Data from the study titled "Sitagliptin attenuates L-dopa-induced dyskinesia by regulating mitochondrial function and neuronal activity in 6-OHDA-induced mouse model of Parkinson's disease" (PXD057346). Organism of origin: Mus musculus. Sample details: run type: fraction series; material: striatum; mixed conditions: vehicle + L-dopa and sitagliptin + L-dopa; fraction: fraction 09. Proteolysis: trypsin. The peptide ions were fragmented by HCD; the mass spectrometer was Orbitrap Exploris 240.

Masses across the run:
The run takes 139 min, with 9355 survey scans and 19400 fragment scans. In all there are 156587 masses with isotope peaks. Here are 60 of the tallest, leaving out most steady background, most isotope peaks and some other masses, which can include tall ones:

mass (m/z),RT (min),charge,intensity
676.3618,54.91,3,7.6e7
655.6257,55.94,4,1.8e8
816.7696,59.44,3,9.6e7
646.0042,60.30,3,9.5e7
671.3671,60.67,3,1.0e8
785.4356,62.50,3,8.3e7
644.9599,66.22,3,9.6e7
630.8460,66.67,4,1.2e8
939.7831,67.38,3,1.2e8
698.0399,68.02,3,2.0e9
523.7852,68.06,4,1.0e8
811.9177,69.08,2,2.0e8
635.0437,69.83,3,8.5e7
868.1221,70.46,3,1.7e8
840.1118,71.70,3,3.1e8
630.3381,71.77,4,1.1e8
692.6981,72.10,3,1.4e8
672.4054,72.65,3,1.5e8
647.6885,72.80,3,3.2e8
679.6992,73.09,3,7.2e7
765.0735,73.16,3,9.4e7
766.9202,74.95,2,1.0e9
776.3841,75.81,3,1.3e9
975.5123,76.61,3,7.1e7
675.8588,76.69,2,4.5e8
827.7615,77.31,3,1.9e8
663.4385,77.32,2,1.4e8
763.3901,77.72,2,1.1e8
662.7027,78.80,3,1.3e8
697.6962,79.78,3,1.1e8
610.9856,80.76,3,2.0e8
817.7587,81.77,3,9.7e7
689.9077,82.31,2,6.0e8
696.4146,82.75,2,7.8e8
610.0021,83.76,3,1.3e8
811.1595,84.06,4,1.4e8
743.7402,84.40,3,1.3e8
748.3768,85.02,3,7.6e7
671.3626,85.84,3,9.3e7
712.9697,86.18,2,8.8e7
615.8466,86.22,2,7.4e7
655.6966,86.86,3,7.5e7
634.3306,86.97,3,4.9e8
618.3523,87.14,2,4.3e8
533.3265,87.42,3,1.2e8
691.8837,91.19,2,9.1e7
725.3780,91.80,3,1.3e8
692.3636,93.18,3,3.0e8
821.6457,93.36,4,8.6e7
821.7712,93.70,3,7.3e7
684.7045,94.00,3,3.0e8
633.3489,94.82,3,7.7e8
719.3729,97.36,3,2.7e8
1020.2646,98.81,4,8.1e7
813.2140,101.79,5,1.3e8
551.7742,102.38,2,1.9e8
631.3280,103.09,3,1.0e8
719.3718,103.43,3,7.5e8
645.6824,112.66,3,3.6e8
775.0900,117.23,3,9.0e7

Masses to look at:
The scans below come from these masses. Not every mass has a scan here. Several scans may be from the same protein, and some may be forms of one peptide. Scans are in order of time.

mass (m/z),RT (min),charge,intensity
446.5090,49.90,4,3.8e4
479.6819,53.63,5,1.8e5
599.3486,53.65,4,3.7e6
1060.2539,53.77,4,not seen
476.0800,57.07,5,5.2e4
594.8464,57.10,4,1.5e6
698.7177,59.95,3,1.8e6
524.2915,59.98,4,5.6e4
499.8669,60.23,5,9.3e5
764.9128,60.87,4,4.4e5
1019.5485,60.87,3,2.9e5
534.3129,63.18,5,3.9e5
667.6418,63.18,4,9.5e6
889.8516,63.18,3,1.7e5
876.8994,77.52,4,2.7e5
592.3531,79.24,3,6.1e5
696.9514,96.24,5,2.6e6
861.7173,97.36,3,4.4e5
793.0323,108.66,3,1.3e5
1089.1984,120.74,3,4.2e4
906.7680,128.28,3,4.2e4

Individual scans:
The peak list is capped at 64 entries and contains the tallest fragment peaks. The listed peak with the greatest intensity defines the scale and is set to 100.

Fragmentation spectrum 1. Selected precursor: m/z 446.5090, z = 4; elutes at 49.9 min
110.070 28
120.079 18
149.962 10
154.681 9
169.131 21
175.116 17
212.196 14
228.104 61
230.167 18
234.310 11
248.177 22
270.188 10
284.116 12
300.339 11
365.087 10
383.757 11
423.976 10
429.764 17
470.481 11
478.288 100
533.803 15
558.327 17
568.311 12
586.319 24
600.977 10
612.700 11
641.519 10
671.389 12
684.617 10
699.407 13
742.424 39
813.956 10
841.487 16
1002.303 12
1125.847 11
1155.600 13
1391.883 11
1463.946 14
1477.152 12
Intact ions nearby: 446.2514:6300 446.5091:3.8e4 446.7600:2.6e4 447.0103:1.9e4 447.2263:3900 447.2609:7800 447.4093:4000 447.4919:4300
Likeliest peptide: LRQTSLEPVAFRLPR (high)
Peaks accounted for:
* 175.12 = y1
* 429.76 = y7++
* 478.29 = y8++
* 270.19 = b2
* 586.32 = b5
* 699.41 = b6
* 671.39 = y5-NH3
* 742.42 = y6-NH3
* 841.49 = y7-NH3
* 533.80 = y9-H2O++
* 568.31 = b5-H2O
* 558.33 = a5
* 120.08 = Imm-F

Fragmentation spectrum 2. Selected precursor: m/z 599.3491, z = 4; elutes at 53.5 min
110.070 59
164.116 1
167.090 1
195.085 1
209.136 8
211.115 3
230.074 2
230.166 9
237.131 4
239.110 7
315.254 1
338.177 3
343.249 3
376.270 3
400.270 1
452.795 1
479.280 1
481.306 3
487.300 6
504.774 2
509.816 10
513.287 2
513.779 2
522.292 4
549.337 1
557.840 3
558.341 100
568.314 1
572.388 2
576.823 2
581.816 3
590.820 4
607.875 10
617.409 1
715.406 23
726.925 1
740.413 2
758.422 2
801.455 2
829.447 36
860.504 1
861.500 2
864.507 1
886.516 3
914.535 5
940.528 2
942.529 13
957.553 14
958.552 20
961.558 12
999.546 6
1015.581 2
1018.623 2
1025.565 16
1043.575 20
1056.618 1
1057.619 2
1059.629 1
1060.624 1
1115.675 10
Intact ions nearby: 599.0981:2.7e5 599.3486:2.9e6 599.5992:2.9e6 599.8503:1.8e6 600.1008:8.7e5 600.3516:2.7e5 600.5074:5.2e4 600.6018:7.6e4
Likeliest peptide: [+229.1629]-IGSLDNITHVPGGGNK[+229.1629]K[+229.1629] (very high)
Peaks accounted for:
* 376.27 = y1
* 452.80 = y4++
* 481.31 = y5++
* 1018.62 = y6
* 509.82 = y6++
* 1115.68 = y7
* 558.34 = y7++
* 607.88 = y8++
* 726.93 = y10++
* 343.25 = b1
* 400.27 = b2
* 487.30 = b3
* 715.41 = b5
* 829.45 = b6
* 942.53 = b7
* 1043.58 = b8
* 590.82 = b9++
* 1025.57 = b8-H2O
* 581.82 = b9-H2O++
* 315.25 = a1
* 801.46 = a6
* 914.54 = a7
* 1015.58 = a8
* 209.14 = internal-HV-CO
* 211.12 = internal-TH-CO
* 230.07 = internal-DN
* 237.13 = internal-HV
* 239.11 = internal-TH
* 338.18 = internal-THV
* 740.41 = internal-PGGGNK[+229.1629]
* 110.07 = Imm-H
* 230.17 = whole tag

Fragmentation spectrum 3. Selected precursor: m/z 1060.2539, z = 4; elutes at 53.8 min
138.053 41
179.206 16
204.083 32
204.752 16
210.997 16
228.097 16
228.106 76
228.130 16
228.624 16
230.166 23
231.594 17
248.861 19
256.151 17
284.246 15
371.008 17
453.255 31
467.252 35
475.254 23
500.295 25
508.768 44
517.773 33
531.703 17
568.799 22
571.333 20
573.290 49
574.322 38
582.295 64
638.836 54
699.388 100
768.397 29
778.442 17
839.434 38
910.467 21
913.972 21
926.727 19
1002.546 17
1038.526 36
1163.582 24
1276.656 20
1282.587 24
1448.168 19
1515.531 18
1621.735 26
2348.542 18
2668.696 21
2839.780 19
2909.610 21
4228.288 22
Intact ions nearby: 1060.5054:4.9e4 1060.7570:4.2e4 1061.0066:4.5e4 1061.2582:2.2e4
Likeliest peptide: [+229.1629]-QAAAQPHTEIPEGITAEEAGIGDTPNQEDQAAGHVTQAR (high)
Peaks accounted for:
* 475.25 = y4
* 574.32 = y5
* 768.40 = y7
* 839.43 = y8
* 910.47 = y9
* 1038.53 = y10
* 1282.59 = y12
* 1621.74 = y15
* 500.30 = b3
* 571.33 = b4
* 699.39 = b5
* 467.25 = b7++
* 517.77 = b8++
* 1163.58 = b9
* 582.30 = b9++
* 1276.66 = b10
* 638.84 = b10++
* 508.77 = b8-H2O++
* 573.29 = b9-H2O++
* 913.97 = b16-H2O++
* 228.13 = internal-GIG
* 230.17 = whole tag

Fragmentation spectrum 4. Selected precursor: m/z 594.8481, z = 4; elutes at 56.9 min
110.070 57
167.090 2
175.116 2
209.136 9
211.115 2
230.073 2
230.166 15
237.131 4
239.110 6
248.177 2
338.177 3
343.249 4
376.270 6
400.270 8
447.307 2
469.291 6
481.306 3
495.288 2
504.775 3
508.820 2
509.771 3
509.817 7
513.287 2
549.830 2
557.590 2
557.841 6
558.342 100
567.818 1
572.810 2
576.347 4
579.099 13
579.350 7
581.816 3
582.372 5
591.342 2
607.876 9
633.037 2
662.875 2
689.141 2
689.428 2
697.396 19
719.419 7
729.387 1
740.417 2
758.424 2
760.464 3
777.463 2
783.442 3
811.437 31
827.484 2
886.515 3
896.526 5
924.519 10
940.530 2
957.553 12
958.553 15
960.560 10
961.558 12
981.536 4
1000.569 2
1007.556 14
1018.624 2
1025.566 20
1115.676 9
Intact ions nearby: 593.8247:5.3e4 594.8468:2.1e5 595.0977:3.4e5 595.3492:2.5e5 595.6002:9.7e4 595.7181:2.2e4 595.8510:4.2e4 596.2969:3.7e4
Against scan 2, this peptide measures about 18.00 Da lighter. Recurring here: scan 2's b2, y1, y5++, y6, y6++, y7, y7++ and y8++. Moved by the same mass: scan 2's b3 to 469.29, b5 to 697.40, b6 to 811.44, b7 to 924.52, b8 to 1025.57.
Likeliest peptide: [+229.1629]-IGS[-18.0106]LDNITHVPGGGNK[+229.1629]K[+229.1629] (high)
Peaks accounted for:
* 376.27 = y1
* 481.31 = y5++
* 1018.62 = y6
* 509.82 = y6++
* 1115.68 = y7
* 558.34 = y7++
* 607.88 = y8++
* 343.25 = b1
* 400.27 = b2
* 469.29 = b3
* 582.37 = b4
* 697.40 = b5
* 811.44 = b6
* 924.52 = b7
* 1025.57 = b8
* 581.82 = b9++
* 549.83 = y7-NH3++
* 1007.56 = b8-H2O
* 572.81 = b9-H2O++
* 783.44 = a6
* 896.53 = a7
* 209.14 = internal-HV-CO
* 211.12 = internal-TH-CO
* 230.07 = internal-DN
* 237.13 = internal-HV
* 239.11 = internal-TH
* 338.18 = internal-THV
* 740.42 = internal-PGGGNK[+229.1629]
* 110.07 = Imm-H
* 230.17 = whole tag

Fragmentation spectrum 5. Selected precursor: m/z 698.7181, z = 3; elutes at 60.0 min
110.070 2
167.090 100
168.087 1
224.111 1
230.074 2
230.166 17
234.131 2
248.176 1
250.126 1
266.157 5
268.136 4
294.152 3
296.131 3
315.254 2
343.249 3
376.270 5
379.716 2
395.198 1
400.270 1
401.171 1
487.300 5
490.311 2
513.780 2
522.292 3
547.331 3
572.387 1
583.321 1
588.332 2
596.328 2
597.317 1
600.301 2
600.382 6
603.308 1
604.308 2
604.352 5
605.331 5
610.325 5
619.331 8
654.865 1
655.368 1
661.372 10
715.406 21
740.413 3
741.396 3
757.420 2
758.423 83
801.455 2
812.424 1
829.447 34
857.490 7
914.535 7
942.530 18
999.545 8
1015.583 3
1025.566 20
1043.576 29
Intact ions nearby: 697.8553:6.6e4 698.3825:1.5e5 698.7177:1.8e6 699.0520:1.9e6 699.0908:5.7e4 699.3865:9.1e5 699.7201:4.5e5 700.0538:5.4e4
Against scan 2, the neutral mass is about 300.23 Da lighter. Shared peaks include that scan's b1, b2, b3, b5, b6, b7, b8 and y1.
Likeliest peptide: [+229.1629]-IGSLDNITH[+57.0215]VPGGGNK[+229.1629] (high)
Peaks accounted for:
* 376.27 = y1
* 490.31 = y2
* 547.33 = y3
* 604.35 = y4
* 661.37 = y5
* 758.42 = y6
* 379.72 = y6++
* 857.49 = y7
* 343.25 = b1
* 400.27 = b2
* 487.30 = b3
* 600.38 = b4
* 715.41 = b5
* 829.45 = b6
* 942.53 = b7
* 1043.58 = b8
* 619.33 = b9++
* 741.40 = y6-NH3
* 812.42 = b6-NH3
* 1025.57 = b8-H2O
* 610.33 = b9-H2O++
* 315.25 = a1
* 572.39 = a4
* 801.46 = a6
* 914.54 = a7
* 1015.58 = a8
* 230.07 = internal-DN
* 266.16 = internal-H[+57.0215]V-CO
* 268.14 = internal-TH[+57.0215]-CO
* 294.15 = internal-H[+57.0215]V
* 296.13 = internal-TH[+57.0215]
* 395.20 = internal-TH[+57.0215]V
* 110.07 = Imm-H
* 230.17 = whole tag

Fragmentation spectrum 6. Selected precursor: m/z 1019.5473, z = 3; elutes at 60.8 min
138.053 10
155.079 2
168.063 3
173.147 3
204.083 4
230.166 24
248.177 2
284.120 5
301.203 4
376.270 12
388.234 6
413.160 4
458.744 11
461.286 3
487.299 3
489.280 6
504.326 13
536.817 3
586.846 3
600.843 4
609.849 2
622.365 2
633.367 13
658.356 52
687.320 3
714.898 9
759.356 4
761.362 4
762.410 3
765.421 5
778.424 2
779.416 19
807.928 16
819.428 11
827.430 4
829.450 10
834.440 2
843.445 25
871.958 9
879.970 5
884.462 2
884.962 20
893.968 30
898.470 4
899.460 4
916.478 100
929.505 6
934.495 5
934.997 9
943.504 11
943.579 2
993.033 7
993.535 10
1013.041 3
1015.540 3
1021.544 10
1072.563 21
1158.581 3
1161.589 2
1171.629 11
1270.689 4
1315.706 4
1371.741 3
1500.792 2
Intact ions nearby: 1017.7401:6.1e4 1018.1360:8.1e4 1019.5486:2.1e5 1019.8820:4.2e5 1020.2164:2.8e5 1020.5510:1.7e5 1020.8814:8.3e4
Likeliest peptide: [+229.1629]-ASTPK[+229.1629]EQDLEGATVVGVPGEEQK[+229.1629] (very high)
Peaks accounted for:
* 376.27 = y1
* 504.33 = y2
* 633.37 = y3
* 762.41 = y4
* 819.43 = y5
* 916.48 = y6
* 458.74 = y6++
* 1015.54 = y7
* 1072.56 = y8
* 1171.63 = y9
* 1270.69 = y10
* 1371.74 = y11
* 301.20 = b1
* 388.23 = b2
* 489.28 = b3
* 943.58 = b5
* 536.82 = b6++
* 600.84 = b7++
* 1315.71 = b8
* 658.36 = b8++
* 714.90 = b9++
* 779.42 = b10++
* 807.93 = b11++
* 843.45 = b12++
* 893.97 = b13++
* 943.50 = b14++
* 993.03 = b15++
* 1021.54 = b16++
* 487.30 = y2-NH3
* 898.47 = y6-H2O
* 899.46 = y6-NH3
* 834.44 = b12-H2O++
* 884.96 = b13-H2O++
* 934.50 = b14-H2O++
* 935.00 = b14-NH3++
* 1013.04 = b16-NH3++
* 461.29 = a3
* 155.08 = internal-PG
* 284.12 = internal-PGE
* 413.16 = internal-PGEE
* 827.43 = internal-PK[+229.1629]EQD
* 230.17 = whole tag
* 993.54 = b15++ iso1

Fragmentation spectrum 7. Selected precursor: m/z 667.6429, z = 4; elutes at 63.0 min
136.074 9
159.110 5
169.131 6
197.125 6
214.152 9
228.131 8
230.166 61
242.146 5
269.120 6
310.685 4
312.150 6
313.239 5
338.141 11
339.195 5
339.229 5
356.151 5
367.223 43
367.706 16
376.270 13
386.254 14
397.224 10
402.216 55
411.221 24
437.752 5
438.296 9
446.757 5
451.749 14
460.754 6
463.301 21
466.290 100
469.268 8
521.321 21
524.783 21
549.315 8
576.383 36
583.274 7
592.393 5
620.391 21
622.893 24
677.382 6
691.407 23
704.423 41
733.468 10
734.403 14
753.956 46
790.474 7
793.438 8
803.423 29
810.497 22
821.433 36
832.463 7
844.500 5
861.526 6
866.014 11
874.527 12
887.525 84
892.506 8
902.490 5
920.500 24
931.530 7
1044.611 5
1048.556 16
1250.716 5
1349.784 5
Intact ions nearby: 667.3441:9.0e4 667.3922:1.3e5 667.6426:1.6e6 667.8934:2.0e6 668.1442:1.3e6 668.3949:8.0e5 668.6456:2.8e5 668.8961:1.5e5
Likeliest peptide: [+229.1629]-HVPGGGSVQIVYK[+229.1629]PVDLSK[+229.1629] (very high)
Peaks accounted for:
* 376.27 = y1
* 463.30 = y2
* 576.38 = y3
* 691.41 = y4
* 790.47 = y5
* 887.53 = y6
* 622.89 = y7++
* 704.42 = y8++
* 753.96 = y9++
* 810.50 = y10++
* 874.53 = y11++
* 367.22 = b1
* 466.29 = b2
* 310.69 = b4++
* 677.38 = b5
* 339.20 = b5++
* 734.40 = b6
* 367.71 = b6++
* 821.43 = b7
* 411.22 = b7++
* 920.50 = b8
* 460.75 = b8++
* 1048.56 = b9
* 524.78 = b9++
* 866.01 = y11-NH3++
* 803.42 = b7-H2O
* 402.22 = b7-H2O++
* 902.49 = b8-H2O
* 451.75 = b8-H2O++
* 339.23 = a1
* 438.30 = a2
* 793.44 = a7
* 892.51 = a8
* 169.13 = internal-VP-CO
* 197.13 = internal-VP
* 214.15 = internal-QI-CO
* 228.13 = internal-VQ
* 242.15 = internal-QI
* 269.12 = internal-PGGG
* 312.15 = internal-PVD
* 356.15 = internal-PGGGS
* 521.32 = internal-YK[+229.1629]
* 620.39 = internal-VYK[+229.1629]
* 733.47 = internal-IVYK[+229.1629]
* 136.07 = Imm-Y
* 230.17 = whole tag

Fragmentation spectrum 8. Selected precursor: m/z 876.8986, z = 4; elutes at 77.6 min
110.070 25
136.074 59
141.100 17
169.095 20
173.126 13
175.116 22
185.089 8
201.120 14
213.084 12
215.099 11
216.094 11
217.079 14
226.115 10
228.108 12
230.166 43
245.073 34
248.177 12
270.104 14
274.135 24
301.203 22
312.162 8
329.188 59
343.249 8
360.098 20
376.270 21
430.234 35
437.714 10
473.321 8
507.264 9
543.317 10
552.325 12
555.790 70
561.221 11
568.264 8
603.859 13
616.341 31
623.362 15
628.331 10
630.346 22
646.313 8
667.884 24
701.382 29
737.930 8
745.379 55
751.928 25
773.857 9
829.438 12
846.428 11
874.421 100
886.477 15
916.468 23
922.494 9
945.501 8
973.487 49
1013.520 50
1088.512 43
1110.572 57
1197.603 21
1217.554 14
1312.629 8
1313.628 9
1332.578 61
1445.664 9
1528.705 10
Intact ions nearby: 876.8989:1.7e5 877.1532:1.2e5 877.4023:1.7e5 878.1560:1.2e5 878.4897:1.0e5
Likeliest peptide: [+229.1629]-LGSEEEVDEDLTVDESSQ[+0.9840]DSPPSQASLTPGR (low); else [+229.1629]-LGSEEEVDEDLTVDESSQDSPPSQASLTPGR picked at isotope +1 (very low)
Peaks accounted for under the best match:
* 175.12 = y1
* 329.19 = y3
* 430.23 = y4
* 543.32 = y5
* 630.35 = y6
* 701.38 = y7
* 829.44 = y8
* 916.47 = y9
* 1013.52 = y10
* 507.26 = y10++
* 1110.57 = y11
* 555.79 = y11++
* 1197.60 = y12
* 1312.63 = y13
* 1528.71 = y15
* 343.25 = b1
* 616.34 = b4
* 745.38 = b5
* 874.42 = b6
* 973.49 = b7
* 1088.51 = b8
* 1217.55 = b9
* 1332.58 = b10
* 1445.66 = b11
* 312.16 = y3-NH3
* 846.43 = a6
* 173.13 = internal-TV-CO
* 185.09 = internal-SP
* 201.12 = internal-TV
* 215.10 = internal-VD
* 216.09 = internal-SQ
* 217.08 = internal-SE
* 245.07 = internal-DE
* 360.10 = internal-DED
* 568.26 = internal-PPSQAS
* 230.17 = whole tag
* 1313.63 = y13 iso1

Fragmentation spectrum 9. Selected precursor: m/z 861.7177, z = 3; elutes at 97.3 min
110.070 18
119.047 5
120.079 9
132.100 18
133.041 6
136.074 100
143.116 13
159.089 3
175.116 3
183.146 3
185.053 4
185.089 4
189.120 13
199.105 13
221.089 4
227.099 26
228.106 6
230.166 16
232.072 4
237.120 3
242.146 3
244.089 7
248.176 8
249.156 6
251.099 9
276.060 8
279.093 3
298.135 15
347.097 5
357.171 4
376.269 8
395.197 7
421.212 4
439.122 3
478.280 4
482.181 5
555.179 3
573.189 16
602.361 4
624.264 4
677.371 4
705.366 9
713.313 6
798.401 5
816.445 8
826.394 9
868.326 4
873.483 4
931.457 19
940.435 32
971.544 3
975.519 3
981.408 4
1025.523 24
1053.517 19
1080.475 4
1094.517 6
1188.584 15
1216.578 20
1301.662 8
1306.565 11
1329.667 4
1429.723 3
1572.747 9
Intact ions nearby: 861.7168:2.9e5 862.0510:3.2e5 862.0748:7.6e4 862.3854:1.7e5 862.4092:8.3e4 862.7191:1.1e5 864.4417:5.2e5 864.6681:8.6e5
Likeliest peptide: TYREYLNLYLQDSPEAC[+57.0215]DYGL (very high)
Peaks accounted for:
* 132.10 = y1
* 189.12 = y2
* 421.21 = b3
* 713.31 = b5
* 826.39 = b6
* 940.44 = b7
* 1053.52 = b8
* 1216.58 = b9
* 1329.67 = b10
* 1572.75 = b12
* 237.12 = a2
* 798.40 = a6
* 1025.52 = a8
* 1188.58 = a9
* 1301.66 = a10
* 298.14 = internal-PEA
* 347.10 = internal-AC[+57.0215]D
* 357.17 = internal-LQD
* 439.12 = internal-C[+57.0215]DY
* 573.19 = internal-PEAC[+57.0215]D
* 133.04 = Imm-C(cam)
* 136.07 = Imm-Y

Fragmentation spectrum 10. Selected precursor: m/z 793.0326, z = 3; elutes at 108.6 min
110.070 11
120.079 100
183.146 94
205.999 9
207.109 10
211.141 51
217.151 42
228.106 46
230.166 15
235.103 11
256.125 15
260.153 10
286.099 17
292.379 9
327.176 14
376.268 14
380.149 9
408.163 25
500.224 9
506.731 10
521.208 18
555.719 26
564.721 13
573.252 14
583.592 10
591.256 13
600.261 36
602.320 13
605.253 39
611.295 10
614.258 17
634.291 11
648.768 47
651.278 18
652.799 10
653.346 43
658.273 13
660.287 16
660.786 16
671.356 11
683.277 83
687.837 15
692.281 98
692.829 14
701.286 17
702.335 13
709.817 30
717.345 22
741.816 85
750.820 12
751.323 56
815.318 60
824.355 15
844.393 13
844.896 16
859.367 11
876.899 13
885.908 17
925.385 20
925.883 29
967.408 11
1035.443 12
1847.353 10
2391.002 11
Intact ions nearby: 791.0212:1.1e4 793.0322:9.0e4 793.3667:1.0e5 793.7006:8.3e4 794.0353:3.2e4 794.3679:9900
Likeliest peptide: [+229.1629]-RM[+15.9949]S[+79.9663]DPESVSSVFSDTPIVV (very high)
Peaks accounted for:
* 217.15 = y2
* 815.32 = b4
* 408.16 = b4++
* 521.21 = b6++
* 564.72 = b7++
* 614.26 = b8++
* 701.29 = b10++
* 750.82 = b11++
* 824.36 = b12++
* 925.39 = b14++
* 602.32 = b3-H3PO4
* 717.35 = b4-H3PO4
* 751.32 = b4-CH4SO
* 555.72 = b7-H2O++
* 605.25 = b8-H2O++
* 648.77 = b9-H2O++
* 692.28 = b10-H2O++
* 741.82 = b11-H2O++
* 183.15 = internal-PI-CO
* 207.11 = internal-FS-CO
* 211.14 = internal-PI
* 235.10 = internal-FS
* 500.22 = internal-PESVS
* 120.08 = Imm-F
* 230.17 = whole tag
* 925.88 = b14++ iso1

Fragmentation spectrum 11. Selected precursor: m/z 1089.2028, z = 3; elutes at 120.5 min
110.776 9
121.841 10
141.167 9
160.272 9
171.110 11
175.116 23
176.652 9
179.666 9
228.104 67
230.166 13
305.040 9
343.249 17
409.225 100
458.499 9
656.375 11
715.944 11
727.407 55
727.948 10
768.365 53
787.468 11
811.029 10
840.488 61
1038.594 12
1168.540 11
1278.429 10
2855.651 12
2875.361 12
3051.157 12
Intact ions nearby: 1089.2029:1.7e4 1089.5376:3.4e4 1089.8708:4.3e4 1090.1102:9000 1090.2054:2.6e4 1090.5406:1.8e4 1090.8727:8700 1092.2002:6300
Likeliest peptide: [+229.1629]-LPDTALPTLQN[+0.9840]GTAVM[+15.9949]DLVWDPFDPHR (high)
Peaks accounted for:
* 175.12 = y1
* 409.23 = y3
* 768.37 = y6
* 1168.54 = y9
* 343.25 = b1
* 656.38 = b4
* 727.41 = b5
* 840.49 = b6
* 1038.59 = b8
* 171.11 = internal-AV
* 230.17 = whole tag

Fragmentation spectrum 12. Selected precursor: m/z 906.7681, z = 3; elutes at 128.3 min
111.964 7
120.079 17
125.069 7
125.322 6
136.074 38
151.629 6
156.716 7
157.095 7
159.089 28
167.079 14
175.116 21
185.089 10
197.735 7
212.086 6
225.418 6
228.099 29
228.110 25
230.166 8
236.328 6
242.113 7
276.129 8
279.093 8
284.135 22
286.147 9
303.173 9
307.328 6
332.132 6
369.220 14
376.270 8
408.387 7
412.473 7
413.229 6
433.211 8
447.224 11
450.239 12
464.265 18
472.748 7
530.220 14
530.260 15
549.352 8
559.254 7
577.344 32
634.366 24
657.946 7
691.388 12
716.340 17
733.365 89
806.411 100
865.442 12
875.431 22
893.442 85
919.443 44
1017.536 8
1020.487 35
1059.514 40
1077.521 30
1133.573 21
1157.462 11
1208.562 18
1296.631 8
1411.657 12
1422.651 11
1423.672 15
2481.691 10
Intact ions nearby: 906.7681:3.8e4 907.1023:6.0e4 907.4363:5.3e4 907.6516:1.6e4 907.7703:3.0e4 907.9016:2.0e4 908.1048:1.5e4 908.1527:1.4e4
Likeliest peptide: [+229.1629]-SFLGGDSPSMVDYLTWPWFQR (very high)
Peaks accounted for:
* 175.12 = y1
* 303.17 = y2
* 450.24 = y3
* 733.37 = y5
* 919.44 = y6
* 1020.49 = y7
* 1133.57 = y8
* 1296.63 = y9
* 1411.66 = y10
* 464.27 = b2
* 577.34 = b3
* 634.37 = b4
* 691.39 = b5
* 806.41 = b6
* 893.44 = b7
* 1077.52 = b9
* 1208.56 = b10
* 1422.65 = b12
* 286.15 = y2-NH3
* 433.21 = y3-NH3
* 716.34 = y5-NH3
* 875.43 = b7-H2O
* 1059.51 = b9-H2O
* 549.35 = a3
* 865.44 = a7
* 157.10 = internal-SP-CO
* 167.08 = internal-SP-H2O
* 185.09 = internal-SP
* 276.13 = internal-FQ
* 279.09 = internal-DY
* 284.14 = internal-WP
* 530.22 = internal-PSMVD
* 559.25 = internal-PWFQ
* 120.08 = Imm-F
* 136.07 = Imm-Y
* 159.09 = Imm-W
* 230.17 = whole tag

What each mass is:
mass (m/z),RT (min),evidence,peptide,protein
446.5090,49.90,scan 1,LRQTSLEPVAFRLPR,Coro7
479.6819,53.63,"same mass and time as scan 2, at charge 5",[+229.1629]-IGSLDNITHVPGGGNK[+229.1629]K[+229.1629],Mapt
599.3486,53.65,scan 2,[+229.1629]-IGSLDNITHVPGGGNK[+229.1629]K[+229.1629],Mapt
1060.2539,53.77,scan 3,[+229.1629]-QAAAQPHTEIPEGITAEEAGIGDTPNQEDQAAGHVTQAR,a variant or close relative of Mapt
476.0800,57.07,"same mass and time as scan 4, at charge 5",[+229.1629]-IGS[-18.0106]LDNITHVPGGGNK[+229.1629]K[+229.1629],Mapt
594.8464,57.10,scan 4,[+229.1629]-IGS[-18.0106]LDNITHVPGGGNK[+229.1629]K[+229.1629],Mapt
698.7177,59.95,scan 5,[+229.1629]-IGSLDNITH[+57.0215]VPGGGNK[+229.1629],Mapt
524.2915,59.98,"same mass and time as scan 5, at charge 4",[+229.1629]-IGSLDNITH[+57.0215]VPGGGNK[+229.1629],Mapt
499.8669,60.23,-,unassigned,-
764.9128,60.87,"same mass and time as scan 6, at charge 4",[+229.1629]-ASTPK[+229.1629]EQDLEGATVVGVPGEEQK[+229.1629],Mapt
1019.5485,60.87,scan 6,[+229.1629]-ASTPK[+229.1629]EQDLEGATVVGVPGEEQK[+229.1629],Mapt
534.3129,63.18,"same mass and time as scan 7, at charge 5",[+229.1629]-HVPGGGSVQIVYK[+229.1629]PVDLSK[+229.1629],Mapt
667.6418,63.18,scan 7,[+229.1629]-HVPGGGSVQIVYK[+229.1629]PVDLSK[+229.1629],Mapt
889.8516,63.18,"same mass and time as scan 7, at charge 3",[+229.1629]-HVPGGGSVQIVYK[+229.1629]PVDLSK[+229.1629],Mapt
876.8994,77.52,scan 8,[+229.1629]-LGSEEEVDEDLTVDESSQ[+0.9840]DSPPSQASLTPGR (uncertain),Mapt
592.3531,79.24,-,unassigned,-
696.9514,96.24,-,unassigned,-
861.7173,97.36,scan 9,TYREYLNLYLQDSPEAC[+57.0215]DYGL,Gsto1
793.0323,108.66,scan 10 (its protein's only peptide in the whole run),[+229.1629]-RM[+15.9949]S[+79.9663]DPESVSSVFSDTPIVV,Amigo1 (rests on one peptide)
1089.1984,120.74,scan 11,[+229.1629]-LPDTALPTLQN[+0.9840]GTAVM[+15.9949]DLVWDPFDPHR,Coro7
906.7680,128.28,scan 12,[+229.1629]-SFLGGDSPSMVDYLTWPWFQR,Gsto1

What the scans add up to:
- Scans 1 and 11: 2 peptides of Coronin-7 (Coro7, Q9D2V7). These scans cover residues 530-556 and 800-814 of its 922 residues.
- Scans 2, 3, 4, 5, 6, 7 and 8: 6 peptides of Microtubule-associated protein tau (Mapt, P10637) or of its close relatives.
- Scans 9 and 12: 2 peptides of Glutathione S-transferase omega-1 (Gsto1, O09131). These scans cover residues 162-182 and 220-240 of its 240 residues.